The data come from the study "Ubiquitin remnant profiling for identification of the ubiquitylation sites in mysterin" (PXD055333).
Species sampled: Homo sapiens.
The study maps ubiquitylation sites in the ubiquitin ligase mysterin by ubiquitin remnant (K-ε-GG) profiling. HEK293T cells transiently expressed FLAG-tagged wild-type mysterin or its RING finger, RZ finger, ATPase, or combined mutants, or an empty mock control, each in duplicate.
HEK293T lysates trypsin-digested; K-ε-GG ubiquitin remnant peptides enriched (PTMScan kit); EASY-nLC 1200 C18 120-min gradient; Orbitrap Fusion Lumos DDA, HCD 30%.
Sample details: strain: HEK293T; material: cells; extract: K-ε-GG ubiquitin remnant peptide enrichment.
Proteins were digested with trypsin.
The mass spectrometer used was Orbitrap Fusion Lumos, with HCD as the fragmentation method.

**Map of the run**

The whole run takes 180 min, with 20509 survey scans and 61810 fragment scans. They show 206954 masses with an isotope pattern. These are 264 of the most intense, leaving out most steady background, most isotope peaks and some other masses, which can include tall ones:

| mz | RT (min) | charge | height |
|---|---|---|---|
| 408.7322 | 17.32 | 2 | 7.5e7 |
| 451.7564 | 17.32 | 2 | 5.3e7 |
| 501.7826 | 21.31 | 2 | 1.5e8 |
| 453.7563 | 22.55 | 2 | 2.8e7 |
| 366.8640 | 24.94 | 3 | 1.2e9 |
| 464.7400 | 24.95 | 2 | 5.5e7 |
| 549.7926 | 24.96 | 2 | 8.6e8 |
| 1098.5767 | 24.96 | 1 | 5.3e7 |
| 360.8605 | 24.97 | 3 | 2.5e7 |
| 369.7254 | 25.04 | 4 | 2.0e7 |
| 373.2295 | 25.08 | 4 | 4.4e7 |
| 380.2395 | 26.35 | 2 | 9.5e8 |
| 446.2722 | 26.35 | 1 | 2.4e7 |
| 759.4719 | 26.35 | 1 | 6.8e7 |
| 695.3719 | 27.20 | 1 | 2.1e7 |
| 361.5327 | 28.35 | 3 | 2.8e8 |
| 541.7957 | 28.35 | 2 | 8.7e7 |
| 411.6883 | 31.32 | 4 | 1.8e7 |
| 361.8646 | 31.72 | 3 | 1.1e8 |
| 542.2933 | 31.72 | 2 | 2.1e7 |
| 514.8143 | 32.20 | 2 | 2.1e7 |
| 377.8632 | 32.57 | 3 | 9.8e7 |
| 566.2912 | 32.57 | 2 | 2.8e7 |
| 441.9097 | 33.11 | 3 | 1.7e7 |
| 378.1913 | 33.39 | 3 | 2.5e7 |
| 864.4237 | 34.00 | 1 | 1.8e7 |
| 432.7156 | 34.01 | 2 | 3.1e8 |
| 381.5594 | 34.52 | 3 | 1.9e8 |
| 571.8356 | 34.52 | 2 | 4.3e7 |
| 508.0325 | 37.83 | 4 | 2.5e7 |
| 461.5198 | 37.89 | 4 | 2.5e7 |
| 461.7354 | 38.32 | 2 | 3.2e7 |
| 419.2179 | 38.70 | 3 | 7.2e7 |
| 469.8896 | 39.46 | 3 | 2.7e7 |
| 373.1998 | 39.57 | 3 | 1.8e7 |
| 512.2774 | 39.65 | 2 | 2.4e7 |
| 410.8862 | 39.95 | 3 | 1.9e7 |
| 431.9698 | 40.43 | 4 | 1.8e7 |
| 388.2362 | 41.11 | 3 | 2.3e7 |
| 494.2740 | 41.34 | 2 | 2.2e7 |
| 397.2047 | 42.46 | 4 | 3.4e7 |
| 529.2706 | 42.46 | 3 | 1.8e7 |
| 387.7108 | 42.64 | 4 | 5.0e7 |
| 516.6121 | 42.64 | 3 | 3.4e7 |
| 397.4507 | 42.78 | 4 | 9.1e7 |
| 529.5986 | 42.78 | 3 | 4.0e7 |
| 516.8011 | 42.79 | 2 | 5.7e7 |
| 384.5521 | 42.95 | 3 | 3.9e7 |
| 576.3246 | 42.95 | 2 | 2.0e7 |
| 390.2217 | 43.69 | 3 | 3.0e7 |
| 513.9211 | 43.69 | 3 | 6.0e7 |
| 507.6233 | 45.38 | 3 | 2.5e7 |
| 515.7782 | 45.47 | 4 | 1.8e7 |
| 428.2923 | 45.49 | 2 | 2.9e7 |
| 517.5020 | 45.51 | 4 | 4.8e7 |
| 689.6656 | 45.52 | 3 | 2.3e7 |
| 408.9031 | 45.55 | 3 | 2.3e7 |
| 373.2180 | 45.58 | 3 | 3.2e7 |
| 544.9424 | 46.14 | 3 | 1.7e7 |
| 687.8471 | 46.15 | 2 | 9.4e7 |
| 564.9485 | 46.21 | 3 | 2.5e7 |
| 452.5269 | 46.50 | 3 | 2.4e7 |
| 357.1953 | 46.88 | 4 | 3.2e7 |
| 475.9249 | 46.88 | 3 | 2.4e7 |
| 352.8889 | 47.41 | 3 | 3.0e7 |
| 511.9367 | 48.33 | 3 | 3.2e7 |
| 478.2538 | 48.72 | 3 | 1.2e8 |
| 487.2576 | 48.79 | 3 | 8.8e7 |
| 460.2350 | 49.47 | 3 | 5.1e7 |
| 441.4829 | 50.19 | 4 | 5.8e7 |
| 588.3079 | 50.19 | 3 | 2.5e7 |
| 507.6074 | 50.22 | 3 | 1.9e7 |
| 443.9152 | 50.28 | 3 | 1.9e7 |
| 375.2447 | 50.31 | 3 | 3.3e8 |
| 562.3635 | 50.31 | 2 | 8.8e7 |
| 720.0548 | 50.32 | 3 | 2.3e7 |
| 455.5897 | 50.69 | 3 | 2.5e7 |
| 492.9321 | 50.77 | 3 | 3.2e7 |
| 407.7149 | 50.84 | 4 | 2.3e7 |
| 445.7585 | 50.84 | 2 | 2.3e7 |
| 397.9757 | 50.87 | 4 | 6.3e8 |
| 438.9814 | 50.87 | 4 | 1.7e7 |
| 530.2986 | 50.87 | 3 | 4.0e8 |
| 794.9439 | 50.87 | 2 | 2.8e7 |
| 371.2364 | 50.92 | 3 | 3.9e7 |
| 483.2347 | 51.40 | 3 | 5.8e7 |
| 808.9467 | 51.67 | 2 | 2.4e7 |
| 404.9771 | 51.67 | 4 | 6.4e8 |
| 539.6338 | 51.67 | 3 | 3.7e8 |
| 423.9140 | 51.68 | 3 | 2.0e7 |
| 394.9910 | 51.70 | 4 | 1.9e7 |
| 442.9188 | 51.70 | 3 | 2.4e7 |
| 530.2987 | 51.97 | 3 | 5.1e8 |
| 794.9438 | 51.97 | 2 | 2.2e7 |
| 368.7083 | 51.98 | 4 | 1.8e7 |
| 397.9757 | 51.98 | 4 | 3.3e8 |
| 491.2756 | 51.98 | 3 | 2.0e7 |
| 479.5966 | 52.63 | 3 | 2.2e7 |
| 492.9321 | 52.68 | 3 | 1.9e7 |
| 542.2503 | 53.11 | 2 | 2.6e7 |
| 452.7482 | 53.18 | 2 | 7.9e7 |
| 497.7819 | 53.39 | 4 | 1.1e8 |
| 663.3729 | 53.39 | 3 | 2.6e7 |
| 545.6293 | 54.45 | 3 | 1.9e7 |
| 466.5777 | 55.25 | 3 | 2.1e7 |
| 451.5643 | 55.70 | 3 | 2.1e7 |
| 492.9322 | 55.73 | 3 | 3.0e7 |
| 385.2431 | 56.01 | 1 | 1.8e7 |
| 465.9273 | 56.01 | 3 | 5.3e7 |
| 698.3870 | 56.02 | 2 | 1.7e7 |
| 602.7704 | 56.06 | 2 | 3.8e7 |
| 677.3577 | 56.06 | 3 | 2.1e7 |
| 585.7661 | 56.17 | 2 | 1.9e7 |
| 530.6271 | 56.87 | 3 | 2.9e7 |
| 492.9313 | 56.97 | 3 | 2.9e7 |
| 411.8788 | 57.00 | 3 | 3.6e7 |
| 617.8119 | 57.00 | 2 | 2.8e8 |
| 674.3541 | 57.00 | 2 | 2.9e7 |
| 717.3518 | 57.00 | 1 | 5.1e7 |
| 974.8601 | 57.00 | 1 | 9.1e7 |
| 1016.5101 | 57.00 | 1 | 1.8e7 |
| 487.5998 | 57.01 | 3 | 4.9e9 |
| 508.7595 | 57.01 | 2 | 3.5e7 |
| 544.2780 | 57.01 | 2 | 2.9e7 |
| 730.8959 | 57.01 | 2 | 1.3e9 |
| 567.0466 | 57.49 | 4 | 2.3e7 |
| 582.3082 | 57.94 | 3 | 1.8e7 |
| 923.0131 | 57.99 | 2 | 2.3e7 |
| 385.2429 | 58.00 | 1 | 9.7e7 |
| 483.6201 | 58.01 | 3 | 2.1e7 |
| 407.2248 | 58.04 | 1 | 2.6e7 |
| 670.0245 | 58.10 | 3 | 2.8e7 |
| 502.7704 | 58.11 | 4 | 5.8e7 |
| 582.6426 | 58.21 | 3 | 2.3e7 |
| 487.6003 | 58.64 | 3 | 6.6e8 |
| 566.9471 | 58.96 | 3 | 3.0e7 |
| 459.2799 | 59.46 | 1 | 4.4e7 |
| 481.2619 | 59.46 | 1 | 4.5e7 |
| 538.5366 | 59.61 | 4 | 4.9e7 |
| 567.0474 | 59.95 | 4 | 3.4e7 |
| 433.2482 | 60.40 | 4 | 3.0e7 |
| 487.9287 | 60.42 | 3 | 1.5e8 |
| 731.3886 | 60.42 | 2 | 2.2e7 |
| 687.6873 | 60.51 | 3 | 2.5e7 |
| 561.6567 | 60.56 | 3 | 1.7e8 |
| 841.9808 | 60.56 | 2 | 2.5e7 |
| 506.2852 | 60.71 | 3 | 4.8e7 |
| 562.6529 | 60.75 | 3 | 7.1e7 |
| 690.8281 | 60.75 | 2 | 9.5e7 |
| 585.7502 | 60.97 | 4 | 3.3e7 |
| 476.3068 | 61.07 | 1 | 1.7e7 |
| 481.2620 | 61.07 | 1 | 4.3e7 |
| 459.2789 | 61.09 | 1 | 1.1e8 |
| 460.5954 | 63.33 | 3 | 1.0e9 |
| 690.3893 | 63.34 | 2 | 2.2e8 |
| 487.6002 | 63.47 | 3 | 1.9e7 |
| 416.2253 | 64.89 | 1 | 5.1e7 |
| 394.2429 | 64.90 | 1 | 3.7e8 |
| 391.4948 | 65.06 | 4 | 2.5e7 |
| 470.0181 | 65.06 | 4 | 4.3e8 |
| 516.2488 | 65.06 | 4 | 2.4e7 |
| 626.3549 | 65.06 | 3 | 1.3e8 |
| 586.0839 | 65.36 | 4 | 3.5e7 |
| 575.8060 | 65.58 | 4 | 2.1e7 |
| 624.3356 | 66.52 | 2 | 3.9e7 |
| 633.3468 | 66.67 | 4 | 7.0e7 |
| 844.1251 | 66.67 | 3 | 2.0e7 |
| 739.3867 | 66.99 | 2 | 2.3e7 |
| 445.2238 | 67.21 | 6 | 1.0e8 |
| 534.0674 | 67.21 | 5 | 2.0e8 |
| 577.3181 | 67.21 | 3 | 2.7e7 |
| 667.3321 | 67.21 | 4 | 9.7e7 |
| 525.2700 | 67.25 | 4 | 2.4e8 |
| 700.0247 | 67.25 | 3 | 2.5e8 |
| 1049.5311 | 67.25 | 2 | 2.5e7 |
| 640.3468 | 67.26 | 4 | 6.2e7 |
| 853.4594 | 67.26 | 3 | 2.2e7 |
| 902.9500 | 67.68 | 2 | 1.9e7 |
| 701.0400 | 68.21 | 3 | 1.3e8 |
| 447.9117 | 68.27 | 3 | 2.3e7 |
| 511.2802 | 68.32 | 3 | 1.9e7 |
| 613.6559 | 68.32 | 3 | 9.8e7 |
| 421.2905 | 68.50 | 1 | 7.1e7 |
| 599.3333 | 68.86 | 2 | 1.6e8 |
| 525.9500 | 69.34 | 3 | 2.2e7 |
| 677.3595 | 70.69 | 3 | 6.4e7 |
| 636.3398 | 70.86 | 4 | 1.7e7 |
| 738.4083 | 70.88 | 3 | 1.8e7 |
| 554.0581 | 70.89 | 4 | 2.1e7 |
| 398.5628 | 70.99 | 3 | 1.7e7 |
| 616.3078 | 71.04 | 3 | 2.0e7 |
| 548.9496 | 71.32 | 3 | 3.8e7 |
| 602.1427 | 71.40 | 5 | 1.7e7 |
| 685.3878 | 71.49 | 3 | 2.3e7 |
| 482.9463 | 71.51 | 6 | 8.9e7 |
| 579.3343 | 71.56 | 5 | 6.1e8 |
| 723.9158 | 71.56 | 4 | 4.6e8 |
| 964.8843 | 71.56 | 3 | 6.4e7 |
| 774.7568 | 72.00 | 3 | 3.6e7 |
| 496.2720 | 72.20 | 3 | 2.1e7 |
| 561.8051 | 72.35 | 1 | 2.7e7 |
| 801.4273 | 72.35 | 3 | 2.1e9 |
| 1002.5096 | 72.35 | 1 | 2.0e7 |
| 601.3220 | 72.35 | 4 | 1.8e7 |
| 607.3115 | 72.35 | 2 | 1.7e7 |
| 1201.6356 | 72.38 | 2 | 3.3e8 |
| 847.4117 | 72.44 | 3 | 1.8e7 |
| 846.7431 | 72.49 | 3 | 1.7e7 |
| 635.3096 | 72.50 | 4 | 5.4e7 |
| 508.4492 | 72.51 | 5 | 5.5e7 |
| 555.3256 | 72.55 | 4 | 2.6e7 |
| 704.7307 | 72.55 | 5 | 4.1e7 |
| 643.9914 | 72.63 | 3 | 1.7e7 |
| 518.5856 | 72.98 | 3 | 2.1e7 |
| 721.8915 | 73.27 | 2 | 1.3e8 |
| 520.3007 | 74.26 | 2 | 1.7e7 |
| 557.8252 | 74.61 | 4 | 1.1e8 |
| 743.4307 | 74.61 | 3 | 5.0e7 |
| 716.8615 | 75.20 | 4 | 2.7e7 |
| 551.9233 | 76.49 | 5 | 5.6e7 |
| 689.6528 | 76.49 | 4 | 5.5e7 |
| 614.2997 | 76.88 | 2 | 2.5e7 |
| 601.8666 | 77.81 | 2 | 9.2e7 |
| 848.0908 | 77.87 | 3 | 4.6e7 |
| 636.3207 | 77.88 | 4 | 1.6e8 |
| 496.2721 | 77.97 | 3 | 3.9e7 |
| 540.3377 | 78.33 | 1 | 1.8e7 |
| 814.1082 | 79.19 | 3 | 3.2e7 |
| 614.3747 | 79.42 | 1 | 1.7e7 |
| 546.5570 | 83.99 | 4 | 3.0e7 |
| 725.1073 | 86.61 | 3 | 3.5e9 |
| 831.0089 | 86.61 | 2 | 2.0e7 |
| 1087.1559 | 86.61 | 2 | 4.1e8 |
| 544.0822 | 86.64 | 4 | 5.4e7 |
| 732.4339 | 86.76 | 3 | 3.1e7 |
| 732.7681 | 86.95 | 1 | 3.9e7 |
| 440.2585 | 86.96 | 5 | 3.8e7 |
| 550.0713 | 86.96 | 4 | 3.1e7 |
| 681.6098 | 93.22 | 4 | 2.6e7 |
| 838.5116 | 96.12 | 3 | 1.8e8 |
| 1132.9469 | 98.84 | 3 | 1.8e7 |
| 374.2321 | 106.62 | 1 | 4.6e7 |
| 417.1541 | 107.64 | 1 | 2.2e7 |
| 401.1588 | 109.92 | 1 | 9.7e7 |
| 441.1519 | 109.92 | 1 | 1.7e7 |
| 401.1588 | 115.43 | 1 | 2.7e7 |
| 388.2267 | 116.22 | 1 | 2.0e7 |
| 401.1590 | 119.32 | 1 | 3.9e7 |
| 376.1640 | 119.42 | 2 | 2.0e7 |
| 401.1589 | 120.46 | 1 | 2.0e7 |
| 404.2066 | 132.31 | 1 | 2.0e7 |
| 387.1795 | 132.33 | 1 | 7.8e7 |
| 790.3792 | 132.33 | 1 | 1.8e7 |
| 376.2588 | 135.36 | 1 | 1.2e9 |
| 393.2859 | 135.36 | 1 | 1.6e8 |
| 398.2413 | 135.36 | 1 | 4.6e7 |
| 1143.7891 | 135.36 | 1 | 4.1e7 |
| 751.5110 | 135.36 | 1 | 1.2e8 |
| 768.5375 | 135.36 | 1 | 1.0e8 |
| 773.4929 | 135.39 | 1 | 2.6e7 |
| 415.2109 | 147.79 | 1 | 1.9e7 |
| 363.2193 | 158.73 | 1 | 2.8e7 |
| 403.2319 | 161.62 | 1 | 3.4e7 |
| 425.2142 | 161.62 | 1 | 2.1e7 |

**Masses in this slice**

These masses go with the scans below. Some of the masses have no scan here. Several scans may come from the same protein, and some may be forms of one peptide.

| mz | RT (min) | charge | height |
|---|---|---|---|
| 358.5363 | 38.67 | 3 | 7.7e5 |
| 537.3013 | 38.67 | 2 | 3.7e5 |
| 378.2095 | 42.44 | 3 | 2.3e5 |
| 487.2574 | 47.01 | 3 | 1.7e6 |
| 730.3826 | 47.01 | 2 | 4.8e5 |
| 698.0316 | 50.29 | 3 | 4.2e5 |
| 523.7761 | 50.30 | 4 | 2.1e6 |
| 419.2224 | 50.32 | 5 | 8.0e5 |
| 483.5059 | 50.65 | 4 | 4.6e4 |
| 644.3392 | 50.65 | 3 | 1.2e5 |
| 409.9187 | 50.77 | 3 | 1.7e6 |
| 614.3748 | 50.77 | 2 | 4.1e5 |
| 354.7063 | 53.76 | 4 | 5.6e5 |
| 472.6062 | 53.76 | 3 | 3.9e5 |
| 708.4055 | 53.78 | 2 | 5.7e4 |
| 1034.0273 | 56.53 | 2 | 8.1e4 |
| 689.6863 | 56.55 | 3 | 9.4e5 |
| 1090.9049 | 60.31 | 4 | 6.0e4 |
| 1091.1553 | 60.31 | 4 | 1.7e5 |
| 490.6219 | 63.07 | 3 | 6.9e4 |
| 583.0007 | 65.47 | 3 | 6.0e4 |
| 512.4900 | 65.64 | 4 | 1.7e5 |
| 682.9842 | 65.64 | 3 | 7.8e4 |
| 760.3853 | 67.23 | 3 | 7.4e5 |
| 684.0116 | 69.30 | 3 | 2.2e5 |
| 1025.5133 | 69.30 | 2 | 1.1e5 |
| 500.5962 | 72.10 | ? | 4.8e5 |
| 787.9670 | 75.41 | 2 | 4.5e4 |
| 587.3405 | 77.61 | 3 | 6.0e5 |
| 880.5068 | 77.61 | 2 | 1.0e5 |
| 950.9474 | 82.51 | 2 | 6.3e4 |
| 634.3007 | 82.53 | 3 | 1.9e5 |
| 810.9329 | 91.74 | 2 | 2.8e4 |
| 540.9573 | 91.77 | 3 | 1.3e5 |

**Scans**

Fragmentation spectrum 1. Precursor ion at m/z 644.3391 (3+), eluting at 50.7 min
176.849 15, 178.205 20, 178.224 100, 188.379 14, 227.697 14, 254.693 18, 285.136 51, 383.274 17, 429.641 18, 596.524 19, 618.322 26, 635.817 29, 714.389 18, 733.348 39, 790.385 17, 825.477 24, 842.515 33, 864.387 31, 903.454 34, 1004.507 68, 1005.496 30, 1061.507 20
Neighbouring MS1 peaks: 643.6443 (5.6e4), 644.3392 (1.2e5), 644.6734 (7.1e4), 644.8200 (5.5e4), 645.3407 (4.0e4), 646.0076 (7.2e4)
Matched peaks: 618.322 (y7) | 733.348 (y8 +D) | 864.387 (y9 +M) | 383.274 (b3 +RII) | 825.477 (b7)
Interpretation: RIILEAEK[GG]MDGAASQGK
Confidence: high

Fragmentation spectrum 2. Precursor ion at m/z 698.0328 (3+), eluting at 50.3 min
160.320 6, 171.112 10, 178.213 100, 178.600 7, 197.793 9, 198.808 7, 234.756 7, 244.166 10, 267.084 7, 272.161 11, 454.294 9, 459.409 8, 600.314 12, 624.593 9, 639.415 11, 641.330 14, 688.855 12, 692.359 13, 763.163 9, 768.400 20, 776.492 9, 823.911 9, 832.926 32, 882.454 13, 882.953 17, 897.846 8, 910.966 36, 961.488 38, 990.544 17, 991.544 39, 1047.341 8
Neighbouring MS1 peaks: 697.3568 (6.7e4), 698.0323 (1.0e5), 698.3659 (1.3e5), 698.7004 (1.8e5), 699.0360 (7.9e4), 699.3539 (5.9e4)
Matched peaks: 244.166 (y2 +PK) | 454.294 (y4 +PL) | 639.415 (y6 +GK) | 776.492 (y7 +H) | 768.400 (y12²⁺) | 832.926 (y13²⁺ +E) | 882.454 (y14²⁺ +V) | 910.966 (y15²⁺ +G) | 961.488 (y16²⁺ +T) | 641.330 (y16³⁺) | 171.112 (b2 +GI) | 272.161 (b3 +T) | 823.911 (y13-H2O²⁺) | 692.359 (parent-NH3³⁺) | 882.953 (y14²⁺ 13C)
Interpretation: GITGVEDK[GG]ESWHGKPLPK
Confidence: high
Alternative assignments: GITGVEDKESWHGK[GG]PLPK (very low)
Localization is not certain.

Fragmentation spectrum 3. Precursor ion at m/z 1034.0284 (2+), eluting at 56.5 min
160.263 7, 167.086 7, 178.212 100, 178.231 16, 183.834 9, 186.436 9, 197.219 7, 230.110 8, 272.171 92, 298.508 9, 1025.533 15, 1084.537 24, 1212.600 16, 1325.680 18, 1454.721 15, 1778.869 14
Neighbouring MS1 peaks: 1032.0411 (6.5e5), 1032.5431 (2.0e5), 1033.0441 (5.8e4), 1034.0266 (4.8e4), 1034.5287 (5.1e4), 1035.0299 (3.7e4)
Matched peaks: 272.171 (y2 +PR) | 1084.537 (y10) | 1212.600 (y11 +Q) | 1325.680 (y12 +L) | 1454.721 (y13 +E) | 1778.869 (b15-NH3)
Interpretation: QLEK[GG]ELQGQNVEAVDPR
Confidence: high

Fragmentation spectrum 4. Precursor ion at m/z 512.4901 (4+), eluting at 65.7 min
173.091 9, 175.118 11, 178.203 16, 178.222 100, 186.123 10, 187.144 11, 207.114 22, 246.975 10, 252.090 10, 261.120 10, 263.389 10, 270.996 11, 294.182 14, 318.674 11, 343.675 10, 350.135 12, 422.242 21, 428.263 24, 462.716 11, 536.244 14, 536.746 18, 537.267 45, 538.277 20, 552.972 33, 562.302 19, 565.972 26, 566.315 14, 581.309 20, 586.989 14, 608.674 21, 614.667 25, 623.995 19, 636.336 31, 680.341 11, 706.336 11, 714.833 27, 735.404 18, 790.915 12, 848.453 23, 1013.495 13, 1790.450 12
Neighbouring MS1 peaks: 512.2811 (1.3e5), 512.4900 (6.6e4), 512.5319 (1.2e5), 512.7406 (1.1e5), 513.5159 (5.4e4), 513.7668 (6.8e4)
Matched peaks: 175.118 (y1 +R) | 186.123 (y3²⁺ +PV) | 428.263 (y4 +G) | 680.341 (y6 +HD) | 462.716 (y8²⁺ +DE) | 536.244 (y9²⁺ +F) | 714.833 (y11²⁺ +DK[GG]) | 536.746 (y9²⁺ 13C)
Interpretation: MC[Carbamidomethyl]TLIDK[GG]FDEHDGPVR
Confidence: high

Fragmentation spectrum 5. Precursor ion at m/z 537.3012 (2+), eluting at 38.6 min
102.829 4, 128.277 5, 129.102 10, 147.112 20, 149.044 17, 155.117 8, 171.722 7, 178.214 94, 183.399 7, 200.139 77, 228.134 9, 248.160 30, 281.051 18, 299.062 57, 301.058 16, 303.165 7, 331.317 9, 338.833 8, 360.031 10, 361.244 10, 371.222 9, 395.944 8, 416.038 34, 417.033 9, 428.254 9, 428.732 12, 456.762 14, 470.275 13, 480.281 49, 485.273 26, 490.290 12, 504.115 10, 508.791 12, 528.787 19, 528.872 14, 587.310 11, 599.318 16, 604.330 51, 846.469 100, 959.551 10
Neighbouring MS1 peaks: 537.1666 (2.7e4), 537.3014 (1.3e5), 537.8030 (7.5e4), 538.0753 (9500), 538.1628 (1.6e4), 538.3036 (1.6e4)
Matched peaks: 147.112 (y1 +K) | 248.160 (y2 +T) | 361.244 (y3 +I) | 490.290 (y4 +E) | 604.330 (y5 +N) | 846.469 (y6 +K[GG]) | 959.551 (y7 +L) | 480.281 (y7²⁺) | 228.134 (b2 +NL) | 470.275 (b3 +K[GG]) | 129.102 (y1-H2O) | 587.310 (y5-NH3) | 200.139 (a2) | 528.787 (parent-NH3²⁺) | 599.318 (internal LK[GG]NE)
Interpretation: NLK[GG]NEITK
Confidence: very high

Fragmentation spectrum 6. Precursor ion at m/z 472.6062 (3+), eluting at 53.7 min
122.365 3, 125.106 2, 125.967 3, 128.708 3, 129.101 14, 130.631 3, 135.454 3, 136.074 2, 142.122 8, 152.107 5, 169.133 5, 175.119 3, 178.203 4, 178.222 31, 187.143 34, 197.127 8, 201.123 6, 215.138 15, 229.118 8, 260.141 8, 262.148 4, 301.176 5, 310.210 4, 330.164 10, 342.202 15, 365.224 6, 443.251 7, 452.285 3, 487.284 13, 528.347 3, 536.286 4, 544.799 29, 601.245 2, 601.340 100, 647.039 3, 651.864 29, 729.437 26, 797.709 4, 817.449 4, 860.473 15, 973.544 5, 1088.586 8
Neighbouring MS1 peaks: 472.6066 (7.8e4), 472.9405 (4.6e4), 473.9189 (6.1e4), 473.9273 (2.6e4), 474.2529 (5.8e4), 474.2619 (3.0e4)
Matched peaks: 175.119 (y1 +R) | 262.148 (y2 +S) | 601.340 (y4 +PK[GG]) | 301.176 (y4²⁺) | 729.437 (y5 +K) | 365.224 (y5²⁺) | 860.473 (y6 +M) | 487.284 (y7²⁺ +L) | 1088.586 (y8 +D) | 544.799 (y8²⁺) | 651.864 (y10²⁺ +TL) | 215.138 (b2 +LT) | 443.251 (b4 +LD) | 536.286 (y8-NH3²⁺) | 197.127 (b2-H2O) | 310.210 (b3-H2O) | 187.143 (a2) | 201.123 (internal LD-CO) | 229.118 (internal LD) | 260.141 (internal MK) | 330.164 (internal TLD) | 342.202 (internal LDL)
Interpretation: LTLDLMKPK[GG]SR
Confidence: very high

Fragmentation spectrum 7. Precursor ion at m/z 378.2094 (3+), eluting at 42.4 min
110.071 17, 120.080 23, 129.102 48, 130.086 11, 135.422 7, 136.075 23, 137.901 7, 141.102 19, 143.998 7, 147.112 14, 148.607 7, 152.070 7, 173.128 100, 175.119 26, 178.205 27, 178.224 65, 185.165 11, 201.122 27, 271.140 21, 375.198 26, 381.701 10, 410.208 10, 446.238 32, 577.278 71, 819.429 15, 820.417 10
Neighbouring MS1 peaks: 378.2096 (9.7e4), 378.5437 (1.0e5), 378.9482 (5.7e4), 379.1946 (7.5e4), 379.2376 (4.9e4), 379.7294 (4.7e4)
Matched peaks: 175.119 (y1 +R) | 375.198 (y3 +AE) | 446.238 (y4 +A) | 577.278 (y5 +M) | 819.429 (y6 +K[GG]) | 410.208 (y6²⁺) | 201.122 (b2 +TV) | 173.128 (a2)
Interpretation: TVLK[GG]MAAER
Confidence: very high

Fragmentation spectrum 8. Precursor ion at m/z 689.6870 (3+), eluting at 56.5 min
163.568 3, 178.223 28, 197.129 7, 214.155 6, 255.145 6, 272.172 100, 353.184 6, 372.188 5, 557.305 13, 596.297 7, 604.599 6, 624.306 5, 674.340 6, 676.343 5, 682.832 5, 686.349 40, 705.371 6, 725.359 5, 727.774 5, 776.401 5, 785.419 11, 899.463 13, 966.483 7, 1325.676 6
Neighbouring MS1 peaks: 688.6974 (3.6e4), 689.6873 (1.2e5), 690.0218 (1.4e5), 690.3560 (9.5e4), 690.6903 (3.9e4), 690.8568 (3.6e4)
Matched peaks: 272.172 (y2 +PR) | 557.305 (y5 +AVD) | 686.349 (y6 +E) | 785.419 (y7 +V) | 899.463 (y8 +N) | 1325.676 (y12) | 255.145 (y2-NH3) | 353.184 (b3-H2O) | 596.297 (b4-NH3) | 966.483 (b7-NH3) | 214.155 (a2) | 372.188 (internal EK[GG])
Interpretation: QLEK[GG]ELQGQNVEAVDPR
Confidence: high

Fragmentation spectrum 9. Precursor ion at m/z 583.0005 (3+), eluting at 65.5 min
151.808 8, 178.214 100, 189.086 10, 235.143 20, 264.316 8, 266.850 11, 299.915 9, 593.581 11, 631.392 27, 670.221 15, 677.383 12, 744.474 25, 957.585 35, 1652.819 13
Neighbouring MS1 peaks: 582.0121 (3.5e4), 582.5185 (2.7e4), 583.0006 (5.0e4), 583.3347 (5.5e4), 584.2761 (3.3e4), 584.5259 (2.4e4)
Matched peaks: 631.392 (y4) | 744.474 (y5 +I) | 957.585 (y7 +NV) | 235.143 (a2)
Interpretation: VYTVNNVNVITK[GG]IR
Confidence: low

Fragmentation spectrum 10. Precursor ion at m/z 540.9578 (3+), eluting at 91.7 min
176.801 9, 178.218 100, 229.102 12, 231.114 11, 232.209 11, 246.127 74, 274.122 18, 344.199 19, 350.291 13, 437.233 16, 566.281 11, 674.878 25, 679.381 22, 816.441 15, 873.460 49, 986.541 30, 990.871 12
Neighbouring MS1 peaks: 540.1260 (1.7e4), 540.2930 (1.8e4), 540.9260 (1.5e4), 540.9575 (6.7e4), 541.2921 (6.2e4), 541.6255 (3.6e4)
Matched peaks: 679.381 (y5) | 816.441 (y6 +H) | 873.460 (y7 +G) | 437.233 (y7²⁺) | 986.541 (y8 +L) | 274.122 (b2 +C[Carbamidomethyl]L) | 246.127 (a2)
Interpretation: C[Carbamidomethyl]LFTLLGHLDYIR
Confidence: high

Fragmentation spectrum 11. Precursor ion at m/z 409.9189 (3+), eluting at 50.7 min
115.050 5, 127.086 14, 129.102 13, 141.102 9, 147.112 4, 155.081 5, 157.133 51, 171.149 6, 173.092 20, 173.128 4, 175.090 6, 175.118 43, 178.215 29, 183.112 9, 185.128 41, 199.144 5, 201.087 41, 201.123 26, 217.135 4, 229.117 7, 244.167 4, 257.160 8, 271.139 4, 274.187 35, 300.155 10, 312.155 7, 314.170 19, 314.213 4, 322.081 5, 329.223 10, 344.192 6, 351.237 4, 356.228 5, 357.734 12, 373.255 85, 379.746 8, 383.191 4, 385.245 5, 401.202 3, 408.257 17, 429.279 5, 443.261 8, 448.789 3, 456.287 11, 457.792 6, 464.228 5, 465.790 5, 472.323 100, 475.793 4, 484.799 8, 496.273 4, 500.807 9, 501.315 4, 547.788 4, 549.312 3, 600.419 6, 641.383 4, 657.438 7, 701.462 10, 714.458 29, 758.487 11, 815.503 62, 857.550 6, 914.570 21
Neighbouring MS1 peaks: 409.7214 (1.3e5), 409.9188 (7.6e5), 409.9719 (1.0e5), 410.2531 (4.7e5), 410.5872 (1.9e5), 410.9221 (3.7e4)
Matched peaks: 175.118 (y1 +R) | 274.187 (y2 +V) | 373.255 (y3 +V) | 472.323 (y4 +V) | 714.458 (y5 +K[GG]) | 357.734 (y5²⁺) | 815.503 (y6 +T) | 408.257 (y6²⁺) | 914.570 (y7 +V) | 457.792 (y7²⁺) | 185.128 (b2 +LA) | 314.170 (b3 +E) | 257.160 (y2-NH3) | 356.228 (y3-NH3) | 448.789 (y7-H2O²⁺) | 496.273 (b5-H2O) | 157.133 (a2) | 171.149 (internal VV-CO) | 173.092 (internal AE-CO) | 173.128 (internal VT-CO) | 183.112 (internal VT-H2O) | 199.144 (internal VV) | 201.087 (internal AE) | 201.123 (internal VT) | 229.117 (internal EV) | 300.155 (internal AEV) | 344.192 (internal TK[GG]) | 401.202 (internal AEVT) | 443.261 (internal VTK[GG])
Interpretation: LAEVTK[GG]VVVR
Confidence: very high

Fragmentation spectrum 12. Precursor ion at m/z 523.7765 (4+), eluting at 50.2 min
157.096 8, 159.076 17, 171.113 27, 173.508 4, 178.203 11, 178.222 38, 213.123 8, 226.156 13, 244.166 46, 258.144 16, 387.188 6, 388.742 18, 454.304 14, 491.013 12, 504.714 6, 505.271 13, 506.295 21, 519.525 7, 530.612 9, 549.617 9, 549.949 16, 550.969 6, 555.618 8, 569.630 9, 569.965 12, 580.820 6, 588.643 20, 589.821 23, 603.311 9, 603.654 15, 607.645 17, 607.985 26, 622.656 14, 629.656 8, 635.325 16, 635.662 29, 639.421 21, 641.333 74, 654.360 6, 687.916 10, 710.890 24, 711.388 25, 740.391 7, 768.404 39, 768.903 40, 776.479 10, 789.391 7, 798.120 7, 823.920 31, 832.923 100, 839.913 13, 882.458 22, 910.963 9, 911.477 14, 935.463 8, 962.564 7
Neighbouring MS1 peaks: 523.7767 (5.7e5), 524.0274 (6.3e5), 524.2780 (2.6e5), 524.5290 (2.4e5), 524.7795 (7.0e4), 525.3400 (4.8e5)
The same neutral mass as scan 2, at another charge and at about the same time. The peaks in common include scan 2's y4, y6, y7, y12²⁺, y13²⁺, y14²⁺, y15²⁺ and y16³⁺.
Matched peaks: 244.166 (y2 +PK) | 454.304 (y4 +PL) | 639.421 (y6 +GK) | 776.479 (y7 +H) | 388.742 (y7²⁺) | 962.564 (y8 +W) | 589.821 (y10²⁺ +ES) | 710.890 (y11²⁺ +K[GG]) | 768.404 (y12²⁺ +D) | 832.923 (y13²⁺ +E) | 555.618 (y13³⁺) | 882.458 (y14²⁺ +V) | 588.643 (y14³⁺) | 910.963 (y15²⁺ +G) | 607.645 (y15³⁺) | 641.333 (y16³⁺ +T) | 171.113 (b2 +GI) | 226.156 (y2-H2O) | 580.820 (y10-H2O²⁺) | 823.920 (y13-H2O²⁺) | 519.525 (parent-NH3⁴⁺) | 157.096 (internal GV) | 159.076 (internal TG) | 258.144 (internal TGV) | 387.188 (internal TGVE) | 607.985 (y15³⁺ 13C) | 711.388 (y11²⁺ 13C) | 768.903 (y12²⁺ 13C)
Interpretation: GITGVEDK[GG]ESWHGKPLPK
Confidence: very high

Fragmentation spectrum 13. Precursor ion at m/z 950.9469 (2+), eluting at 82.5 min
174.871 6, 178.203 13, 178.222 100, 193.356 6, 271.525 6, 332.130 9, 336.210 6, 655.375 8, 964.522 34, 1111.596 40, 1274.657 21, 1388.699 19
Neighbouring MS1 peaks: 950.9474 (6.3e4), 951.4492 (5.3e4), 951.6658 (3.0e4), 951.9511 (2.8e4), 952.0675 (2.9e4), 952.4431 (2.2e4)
Matched peaks: 964.522 (y7) | 1111.596 (y8 +F) | 1274.657 (y9 +Y) | 1388.699 (y10 +N) | 332.130 (b3-H2O)
Interpretation: DFSYNYFGFK[GG]TLER
Confidence: high

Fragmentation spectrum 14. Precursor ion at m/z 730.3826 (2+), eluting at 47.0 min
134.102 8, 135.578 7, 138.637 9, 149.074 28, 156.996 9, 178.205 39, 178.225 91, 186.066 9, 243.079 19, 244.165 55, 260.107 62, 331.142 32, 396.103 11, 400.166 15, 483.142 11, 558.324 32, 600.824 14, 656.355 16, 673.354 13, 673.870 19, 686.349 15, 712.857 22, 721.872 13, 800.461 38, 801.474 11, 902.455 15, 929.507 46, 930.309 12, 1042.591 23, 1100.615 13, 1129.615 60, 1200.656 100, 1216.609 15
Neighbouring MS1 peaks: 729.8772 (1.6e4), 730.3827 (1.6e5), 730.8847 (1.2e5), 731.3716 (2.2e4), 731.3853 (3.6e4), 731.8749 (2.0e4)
Matched peaks: 244.165 (y2 +PK) | 558.324 (y6) | 800.461 (y7 +K[GG]) | 929.507 (y8 +E) | 1042.591 (y9 +I) | 1129.615 (y10 +S) | 1200.656 (y11 +A) | 600.824 (y11²⁺) | 260.107 (b2 +MQ) | 331.142 (b3 +A) | 902.455 (b7) | 1216.609 (b11) | 656.355 (y12-NH3²⁺) | 243.079 (b2-NH3) | 400.166 (b4-H2O) | 721.872 (parent-NH3²⁺)
Interpretation: MQASIEK[GG]GGSLPK
Confidence: very high

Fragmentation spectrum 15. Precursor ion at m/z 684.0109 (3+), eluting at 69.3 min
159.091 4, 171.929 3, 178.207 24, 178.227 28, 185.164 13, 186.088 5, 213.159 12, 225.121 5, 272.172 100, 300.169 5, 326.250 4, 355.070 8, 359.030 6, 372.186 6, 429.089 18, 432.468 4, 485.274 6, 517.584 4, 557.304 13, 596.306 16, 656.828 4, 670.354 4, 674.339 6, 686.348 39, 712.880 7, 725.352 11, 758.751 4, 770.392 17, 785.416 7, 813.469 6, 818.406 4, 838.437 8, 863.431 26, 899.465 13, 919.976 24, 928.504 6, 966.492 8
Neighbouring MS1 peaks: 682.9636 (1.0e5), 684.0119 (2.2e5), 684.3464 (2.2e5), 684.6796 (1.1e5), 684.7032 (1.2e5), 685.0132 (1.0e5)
Against scan 8, this peptide measures about 17.03 Da lighter. Shared peaks include scan 8's y2, y5, y6, y7 and y8.
Matched peaks: 272.172 (y2 +PR) | 557.304 (y5 +AVD) | 686.348 (y6 +E) | 785.416 (y7 +V) | 899.465 (y8 +N) | 225.121 (b2 +[Gln->pyro-Glu]-QL) | 596.306 (b4 +EK[GG]) | 725.352 (b5 +E) | 838.437 (b6 +L) | 966.492 (b7 +Q) | 674.339 (b11-NH3²⁺) | 186.088 (internal QG) | 372.186 (internal EK[GG]) | 485.274 (internal LEK[GG])
Interpretation: [Gln->pyro-Glu]-QLEK[GG]ELQGQNVEAVDPR
Confidence: very high

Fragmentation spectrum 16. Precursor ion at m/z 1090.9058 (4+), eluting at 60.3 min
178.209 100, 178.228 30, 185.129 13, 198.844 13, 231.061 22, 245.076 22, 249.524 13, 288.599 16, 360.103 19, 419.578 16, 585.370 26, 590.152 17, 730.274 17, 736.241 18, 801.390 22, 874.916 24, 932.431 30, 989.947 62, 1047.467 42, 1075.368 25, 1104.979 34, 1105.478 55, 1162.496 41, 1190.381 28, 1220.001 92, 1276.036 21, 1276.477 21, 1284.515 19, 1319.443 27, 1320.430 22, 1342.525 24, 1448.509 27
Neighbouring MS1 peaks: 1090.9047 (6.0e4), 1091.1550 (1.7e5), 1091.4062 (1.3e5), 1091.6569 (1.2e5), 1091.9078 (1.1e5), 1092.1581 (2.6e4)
Matched peaks: 585.370 (y4) | 801.390 (y13²⁺) | 874.916 (y14²⁺ +F) | 932.431 (y15²⁺ +D) | 989.947 (y16²⁺ +D) | 1047.467 (y17²⁺ +D) | 1104.979 (y18²⁺ +D) | 1162.496 (y19²⁺ +D) | 1220.001 (y20²⁺ +D) | 1284.515 (y21²⁺ +E) | 185.129 (b2 +LA) | 1075.368 (b10) | 1190.381 (b11 +D) | 1319.443 (b12 +E) | 1448.509 (b13 +E) | 231.061 (internal DD) | 245.076 (internal DE) | 360.103 (internal DED) | 1105.478 (y18²⁺ 13C)
Interpretation: LAADEDDDDDDEEDDDEDDDDDDFDDEEAEEKAPVKK[GG]
Confidence: low
Alternative assignments: LAADEDDDDDDEEDDDEDDDDDDFDDEEAEEKAPVK[GG]K (low)
Localization is not certain.

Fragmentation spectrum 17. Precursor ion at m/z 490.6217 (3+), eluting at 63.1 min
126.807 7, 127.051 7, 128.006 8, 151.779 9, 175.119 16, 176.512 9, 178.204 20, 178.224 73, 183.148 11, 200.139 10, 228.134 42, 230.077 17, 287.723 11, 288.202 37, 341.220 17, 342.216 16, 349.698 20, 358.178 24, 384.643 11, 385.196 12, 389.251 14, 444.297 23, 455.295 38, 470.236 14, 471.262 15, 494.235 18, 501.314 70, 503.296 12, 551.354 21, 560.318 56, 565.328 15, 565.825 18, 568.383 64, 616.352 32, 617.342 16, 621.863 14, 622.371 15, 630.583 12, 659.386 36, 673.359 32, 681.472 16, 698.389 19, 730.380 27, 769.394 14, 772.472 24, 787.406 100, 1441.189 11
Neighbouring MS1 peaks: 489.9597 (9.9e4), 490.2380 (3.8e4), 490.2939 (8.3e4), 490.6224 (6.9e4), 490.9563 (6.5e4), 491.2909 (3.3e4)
Matched peaks: 389.251 (y2 +K[GG]K) | 503.296 (y3 +N) | 560.318 (y4 +G) | 659.386 (y5 +V) | 772.472 (y6 +L) | 565.328 (y9²⁺ +PIM[Oxidation]) | 621.863 (y10²⁺ +I) | 228.134 (b2 +VQ) | 341.220 (b3 +I) | 551.354 (b5 +PI) | 698.389 (b6 +M[Oxidation]) | 200.139 (a2) | 358.178 (internal PIM[Oxidation]) | 471.262 (internal IPIM[Oxidation]) | 565.825 (y9²⁺ 13C)
Interpretation: VQIPIM[Oxidation]LVGNK[GG]K
Confidence: low
Alternative assignments: VQIPIM[Oxidation]LVGNKK[GG] (low)
Localization is not certain.

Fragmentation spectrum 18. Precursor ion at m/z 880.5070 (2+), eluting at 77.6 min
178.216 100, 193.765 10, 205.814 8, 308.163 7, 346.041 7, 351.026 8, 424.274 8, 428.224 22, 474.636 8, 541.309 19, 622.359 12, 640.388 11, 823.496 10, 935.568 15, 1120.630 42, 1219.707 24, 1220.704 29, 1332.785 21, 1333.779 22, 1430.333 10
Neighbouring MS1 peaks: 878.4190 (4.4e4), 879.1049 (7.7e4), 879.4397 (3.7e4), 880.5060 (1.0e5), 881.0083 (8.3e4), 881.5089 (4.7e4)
Matched peaks: 622.359 (y5) | 935.568 (y8 +SII) | 1120.630 (y10 +GQ) | 1219.707 (y11 +V) | 1332.785 (y12 +L) | 823.496 (y14²⁺ +AK[GG]) | 428.224 (b3 +NAK[GG]) | 541.309 (b4 +L) | 640.388 (b5 +V) | 1220.704 (y11 13C) | 1333.779 (y12 13C)
Interpretation: NAK[GG]LVGQSIIAYLQK
Confidence: high

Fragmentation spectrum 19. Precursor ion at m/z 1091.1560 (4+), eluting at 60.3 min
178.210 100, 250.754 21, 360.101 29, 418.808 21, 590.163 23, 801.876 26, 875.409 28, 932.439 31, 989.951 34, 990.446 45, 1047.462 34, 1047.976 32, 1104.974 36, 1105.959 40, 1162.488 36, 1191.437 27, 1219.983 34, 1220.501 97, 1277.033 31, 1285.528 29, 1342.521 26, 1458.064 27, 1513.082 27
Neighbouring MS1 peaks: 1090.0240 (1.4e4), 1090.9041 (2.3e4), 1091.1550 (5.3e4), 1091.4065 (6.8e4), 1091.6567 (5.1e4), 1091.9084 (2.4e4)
Matched peaks: 932.439 (y15²⁺) | 989.951 (y16²⁺ +D) | 1047.462 (y17²⁺ +D) | 1104.974 (y18²⁺ +D) | 1162.488 (y19²⁺ +D) | 1513.082 (y25-NH3²⁺) | 360.101 (internal DED) | 990.446 (y16²⁺ 13C)
Interpretation: LAADEDDDDDDEEDDDEDDDDDDFDDEEAEEKAPVK[GG]K at M+1
Confidence: very low
Alternative assignments: LAADEDDDDDDEEDDDEDDDDDDFDDEEAEEKAPVKK[GG] at M+1 (very low); LAADEDDDDDDEEDDDEDDDDDDFDDEEAEEK[GG]APVKK at M+1 (very low)
Localization is not certain.

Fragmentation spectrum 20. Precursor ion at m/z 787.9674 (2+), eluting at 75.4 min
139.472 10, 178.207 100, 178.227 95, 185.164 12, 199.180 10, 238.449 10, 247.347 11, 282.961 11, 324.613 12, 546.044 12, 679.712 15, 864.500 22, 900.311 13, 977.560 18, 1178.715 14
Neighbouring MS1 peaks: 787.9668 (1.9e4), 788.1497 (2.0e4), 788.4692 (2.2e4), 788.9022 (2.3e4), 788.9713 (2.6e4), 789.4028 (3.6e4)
Matched peaks: 864.500 (y6) | 977.560 (y7 +I) | 185.164 (a2)
Interpretation: LVGQSIIAYLQK[GG]K
Confidence: low
Alternative assignments: LVGQSIIAYLQKK[GG] (very low)
Localization is not certain.

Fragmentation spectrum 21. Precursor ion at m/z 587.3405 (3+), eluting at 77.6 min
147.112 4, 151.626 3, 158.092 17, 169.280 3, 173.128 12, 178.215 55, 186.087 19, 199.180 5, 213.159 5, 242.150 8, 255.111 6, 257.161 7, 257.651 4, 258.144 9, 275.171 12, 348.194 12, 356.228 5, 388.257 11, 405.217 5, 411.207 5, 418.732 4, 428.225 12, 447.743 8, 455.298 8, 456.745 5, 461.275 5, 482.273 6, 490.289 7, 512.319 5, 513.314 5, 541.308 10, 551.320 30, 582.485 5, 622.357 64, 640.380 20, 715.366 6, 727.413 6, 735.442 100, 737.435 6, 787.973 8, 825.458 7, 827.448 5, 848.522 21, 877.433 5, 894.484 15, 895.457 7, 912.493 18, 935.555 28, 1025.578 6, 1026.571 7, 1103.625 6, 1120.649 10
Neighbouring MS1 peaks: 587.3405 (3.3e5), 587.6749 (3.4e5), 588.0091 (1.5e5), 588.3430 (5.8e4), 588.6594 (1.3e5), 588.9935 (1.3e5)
Same neutral mass as scan 18, in a different charge state and at about the same time. The peaks in common include that scan's b3, b4, b5, y5, y8 and y10.
Matched peaks: 147.112 (y1 +K) | 275.171 (y2 +Q) | 388.257 (y3 +L) | 551.320 (y4 +Y) | 622.357 (y5 +A) | 735.442 (y6 +I) | 848.522 (y7 +I) | 935.555 (y8 +S) | 1120.649 (y10 +GQ) | 787.973 (y13²⁺ +K[GG]LV) | 186.087 (b2 +NA) | 428.225 (b3 +K[GG]) | 541.308 (b4 +L) | 640.380 (b5 +V) | 825.458 (b7 +GQ) | 912.493 (b8 +S) | 456.745 (b8²⁺) | 1025.578 (b9 +I) | 257.161 (y2-H2O) | 258.144 (y2-NH3) | 1103.625 (y10-NH3) | 411.207 (b3-NH3) | 894.484 (b8-H2O) | 895.457 (b8-NH3) | 447.743 (b8-H2O²⁺) | 158.092 (a2) | 513.314 (a4) | 213.159 (internal LV) | 242.150 (internal LQ) | 348.194 (internal IAY) | 356.228 (internal K[GG]L) | 405.217 (internal YLQ) | 455.298 (internal K[GG]LV) | 461.275 (internal IIAY) | 512.319 (internal K[GG]LVG)
Interpretation: NAK[GG]LVGQSIIAYLQK
Confidence: very high

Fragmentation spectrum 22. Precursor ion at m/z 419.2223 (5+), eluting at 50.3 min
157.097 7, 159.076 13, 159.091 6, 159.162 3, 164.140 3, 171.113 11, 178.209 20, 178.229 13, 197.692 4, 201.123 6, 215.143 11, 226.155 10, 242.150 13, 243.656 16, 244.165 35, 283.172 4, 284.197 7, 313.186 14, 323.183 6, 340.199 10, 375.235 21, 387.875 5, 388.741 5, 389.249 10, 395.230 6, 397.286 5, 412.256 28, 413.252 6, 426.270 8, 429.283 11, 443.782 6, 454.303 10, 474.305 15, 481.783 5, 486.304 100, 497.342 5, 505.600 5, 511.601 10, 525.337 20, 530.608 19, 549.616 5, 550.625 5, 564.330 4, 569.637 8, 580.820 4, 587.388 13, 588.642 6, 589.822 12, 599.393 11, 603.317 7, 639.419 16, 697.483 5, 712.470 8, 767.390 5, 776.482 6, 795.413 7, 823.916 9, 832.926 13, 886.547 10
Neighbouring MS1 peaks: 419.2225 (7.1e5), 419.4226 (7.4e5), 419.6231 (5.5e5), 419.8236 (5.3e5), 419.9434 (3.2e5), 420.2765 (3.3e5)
The same neutral mass as scan 2, at another charge and at about the same time. Recurring here: scan 2's b2, y2, y4, y6, y7 and y13²⁺.
Matched peaks: 244.165 (y2 +PK) | 454.303 (y4 +PL) | 639.419 (y6 +GK) | 776.482 (y7 +H) | 388.741 (y7²⁺) | 481.783 (y8²⁺ +W) | 589.822 (y10²⁺ +ES) | 832.926 (y13²⁺ +EDK[GG]) | 588.642 (y14³⁺ +V) | 171.113 (b2 +GI) | 226.155 (y2-H2O) | 580.820 (y10-H2O²⁺) | 823.916 (y13-H2O²⁺) | 323.183 (internal HGK) | 159.091 (imm(W))
Interpretation: GITGVEDK[GG]ESWHGKPLPK
Confidence: very high

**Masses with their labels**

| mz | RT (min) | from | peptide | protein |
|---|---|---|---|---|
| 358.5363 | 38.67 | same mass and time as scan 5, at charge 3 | NLK[GG]NEITK | COPA |
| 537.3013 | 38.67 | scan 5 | NLK[GG]NEITK | COPA |
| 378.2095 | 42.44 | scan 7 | TVLK[GG]MAAER | RRM1 |
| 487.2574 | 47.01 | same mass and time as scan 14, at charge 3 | MQASIEK[GG]GGSLPK | NPM1 |
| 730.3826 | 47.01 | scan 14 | MQASIEK[GG]GGSLPK | NPM1 |
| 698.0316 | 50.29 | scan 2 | GITGVEDK[GG]ESWHGKPLPK (site uncertain) | TKT |
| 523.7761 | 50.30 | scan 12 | GITGVEDK[GG]ESWHGKPLPK | TKT |
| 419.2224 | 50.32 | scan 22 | GITGVEDK[GG]ESWHGKPLPK | TKT |
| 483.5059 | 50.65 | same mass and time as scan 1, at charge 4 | RIILEAEK[GG]MDGAASQGK | RHEB |
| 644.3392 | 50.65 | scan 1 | RIILEAEK[GG]MDGAASQGK | RHEB |
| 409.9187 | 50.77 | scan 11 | LAEVTK[GG]VVVR | RRM1 |
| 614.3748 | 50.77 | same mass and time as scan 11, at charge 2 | LAEVTK[GG]VVVR | RRM1 |
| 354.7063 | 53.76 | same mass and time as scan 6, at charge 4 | LTLDLMKPK[GG]SR | ANKRD13A |
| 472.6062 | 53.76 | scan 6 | LTLDLMKPK[GG]SR | ANKRD13A |
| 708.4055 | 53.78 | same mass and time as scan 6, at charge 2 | LTLDLMKPK[GG]SR | ANKRD13A |
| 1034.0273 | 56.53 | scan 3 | QLEK[GG]ELQGQNVEAVDPR | ANKRD13A |
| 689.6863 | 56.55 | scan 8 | QLEK[GG]ELQGQNVEAVDPR | ANKRD13A |
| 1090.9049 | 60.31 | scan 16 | LAADEDDDDDDEEDDDEDDDDDDFDDEEAEEKAPVKK[GG] (site uncertain) | NPM1 |
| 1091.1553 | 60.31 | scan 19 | LAADEDDDDDDEEDDDEDDDDDDFDDEEAEEKAPVK[GG]K at M+1 (only a guess) | NPM1, if the peptide is right |
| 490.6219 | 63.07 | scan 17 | VQIPIM[Oxidation]LVGNK[GG]K (site uncertain) | RHEB |
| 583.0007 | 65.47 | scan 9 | VYTVNNVNVITK[GG]IR (uncertain) | ANKRD13A, if the peptide is right |
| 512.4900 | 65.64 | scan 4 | MC[Carbamidomethyl]TLIDK[GG]FDEHDGPVR | COPA |
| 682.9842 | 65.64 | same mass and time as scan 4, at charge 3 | MC[Carbamidomethyl]TLIDK[GG]FDEHDGPVR | COPA |
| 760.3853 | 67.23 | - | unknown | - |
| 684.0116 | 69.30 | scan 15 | [Gln->pyro-Glu]-QLEK[GG]ELQGQNVEAVDPR | ANKRD13A |
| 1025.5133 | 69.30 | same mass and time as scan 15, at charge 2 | [Gln->pyro-Glu]-QLEK[GG]ELQGQNVEAVDPR | ANKRD13A |
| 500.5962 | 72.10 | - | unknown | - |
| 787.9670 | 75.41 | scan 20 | LVGQSIIAYLQK[GG]K (uncertain) | COPA, if the peptide is right |
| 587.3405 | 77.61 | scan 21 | NAK[GG]LVGQSIIAYLQK | COPA |
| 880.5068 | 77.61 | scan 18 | NAK[GG]LVGQSIIAYLQK | COPA |
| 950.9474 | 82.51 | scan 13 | DFSYNYFGFK[GG]TLER | RRM1 |
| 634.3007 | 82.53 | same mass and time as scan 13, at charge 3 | DFSYNYFGFK[GG]TLER | RRM1 |
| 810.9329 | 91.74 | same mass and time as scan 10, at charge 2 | C[Carbamidomethyl]LFTLLGHLDYIR | COPA |
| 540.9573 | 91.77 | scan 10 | C[Carbamidomethyl]LFTLLGHLDYIR | COPA |

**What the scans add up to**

- Scans 1 and 17: 2 peptides of GTP-binding protein Rheb (RHEB, Q15382). These scans cover residues 110-121 and 162-178 of its 184 residues.
- Scans 3, 6, 8 and 15: 2 peptides of Ankyrin repeat domain-containing protein 13A (ANKRD13A, Q8IZ07). These scans cover residues 24-40 and 211-221 of its 590 residues. Scan 9 may belong here too.
- Scans 4, 5, 10, 18 and 21: 4 peptides of Coatomer subunit alpha (COPA, P53621). These scans cover residues 40-55, 85-97, 439-446 and 617-631 of its 1224 residues. Scan 20 may belong here too.
- Scans 7, 11 and 13: 3 peptides of Ribonucleoside-diphosphate reductase large subunit (RRM1, P23921). These scans cover residues 140-153, 466-475 and 690-698 of its 792 residues.
- Scans 14 and 16: 2 peptides of Nucleophosmin (NPM1, P06748). These scans cover residues 158-194 and 251-263 of its 294 residues. Scan 19 may belong here too.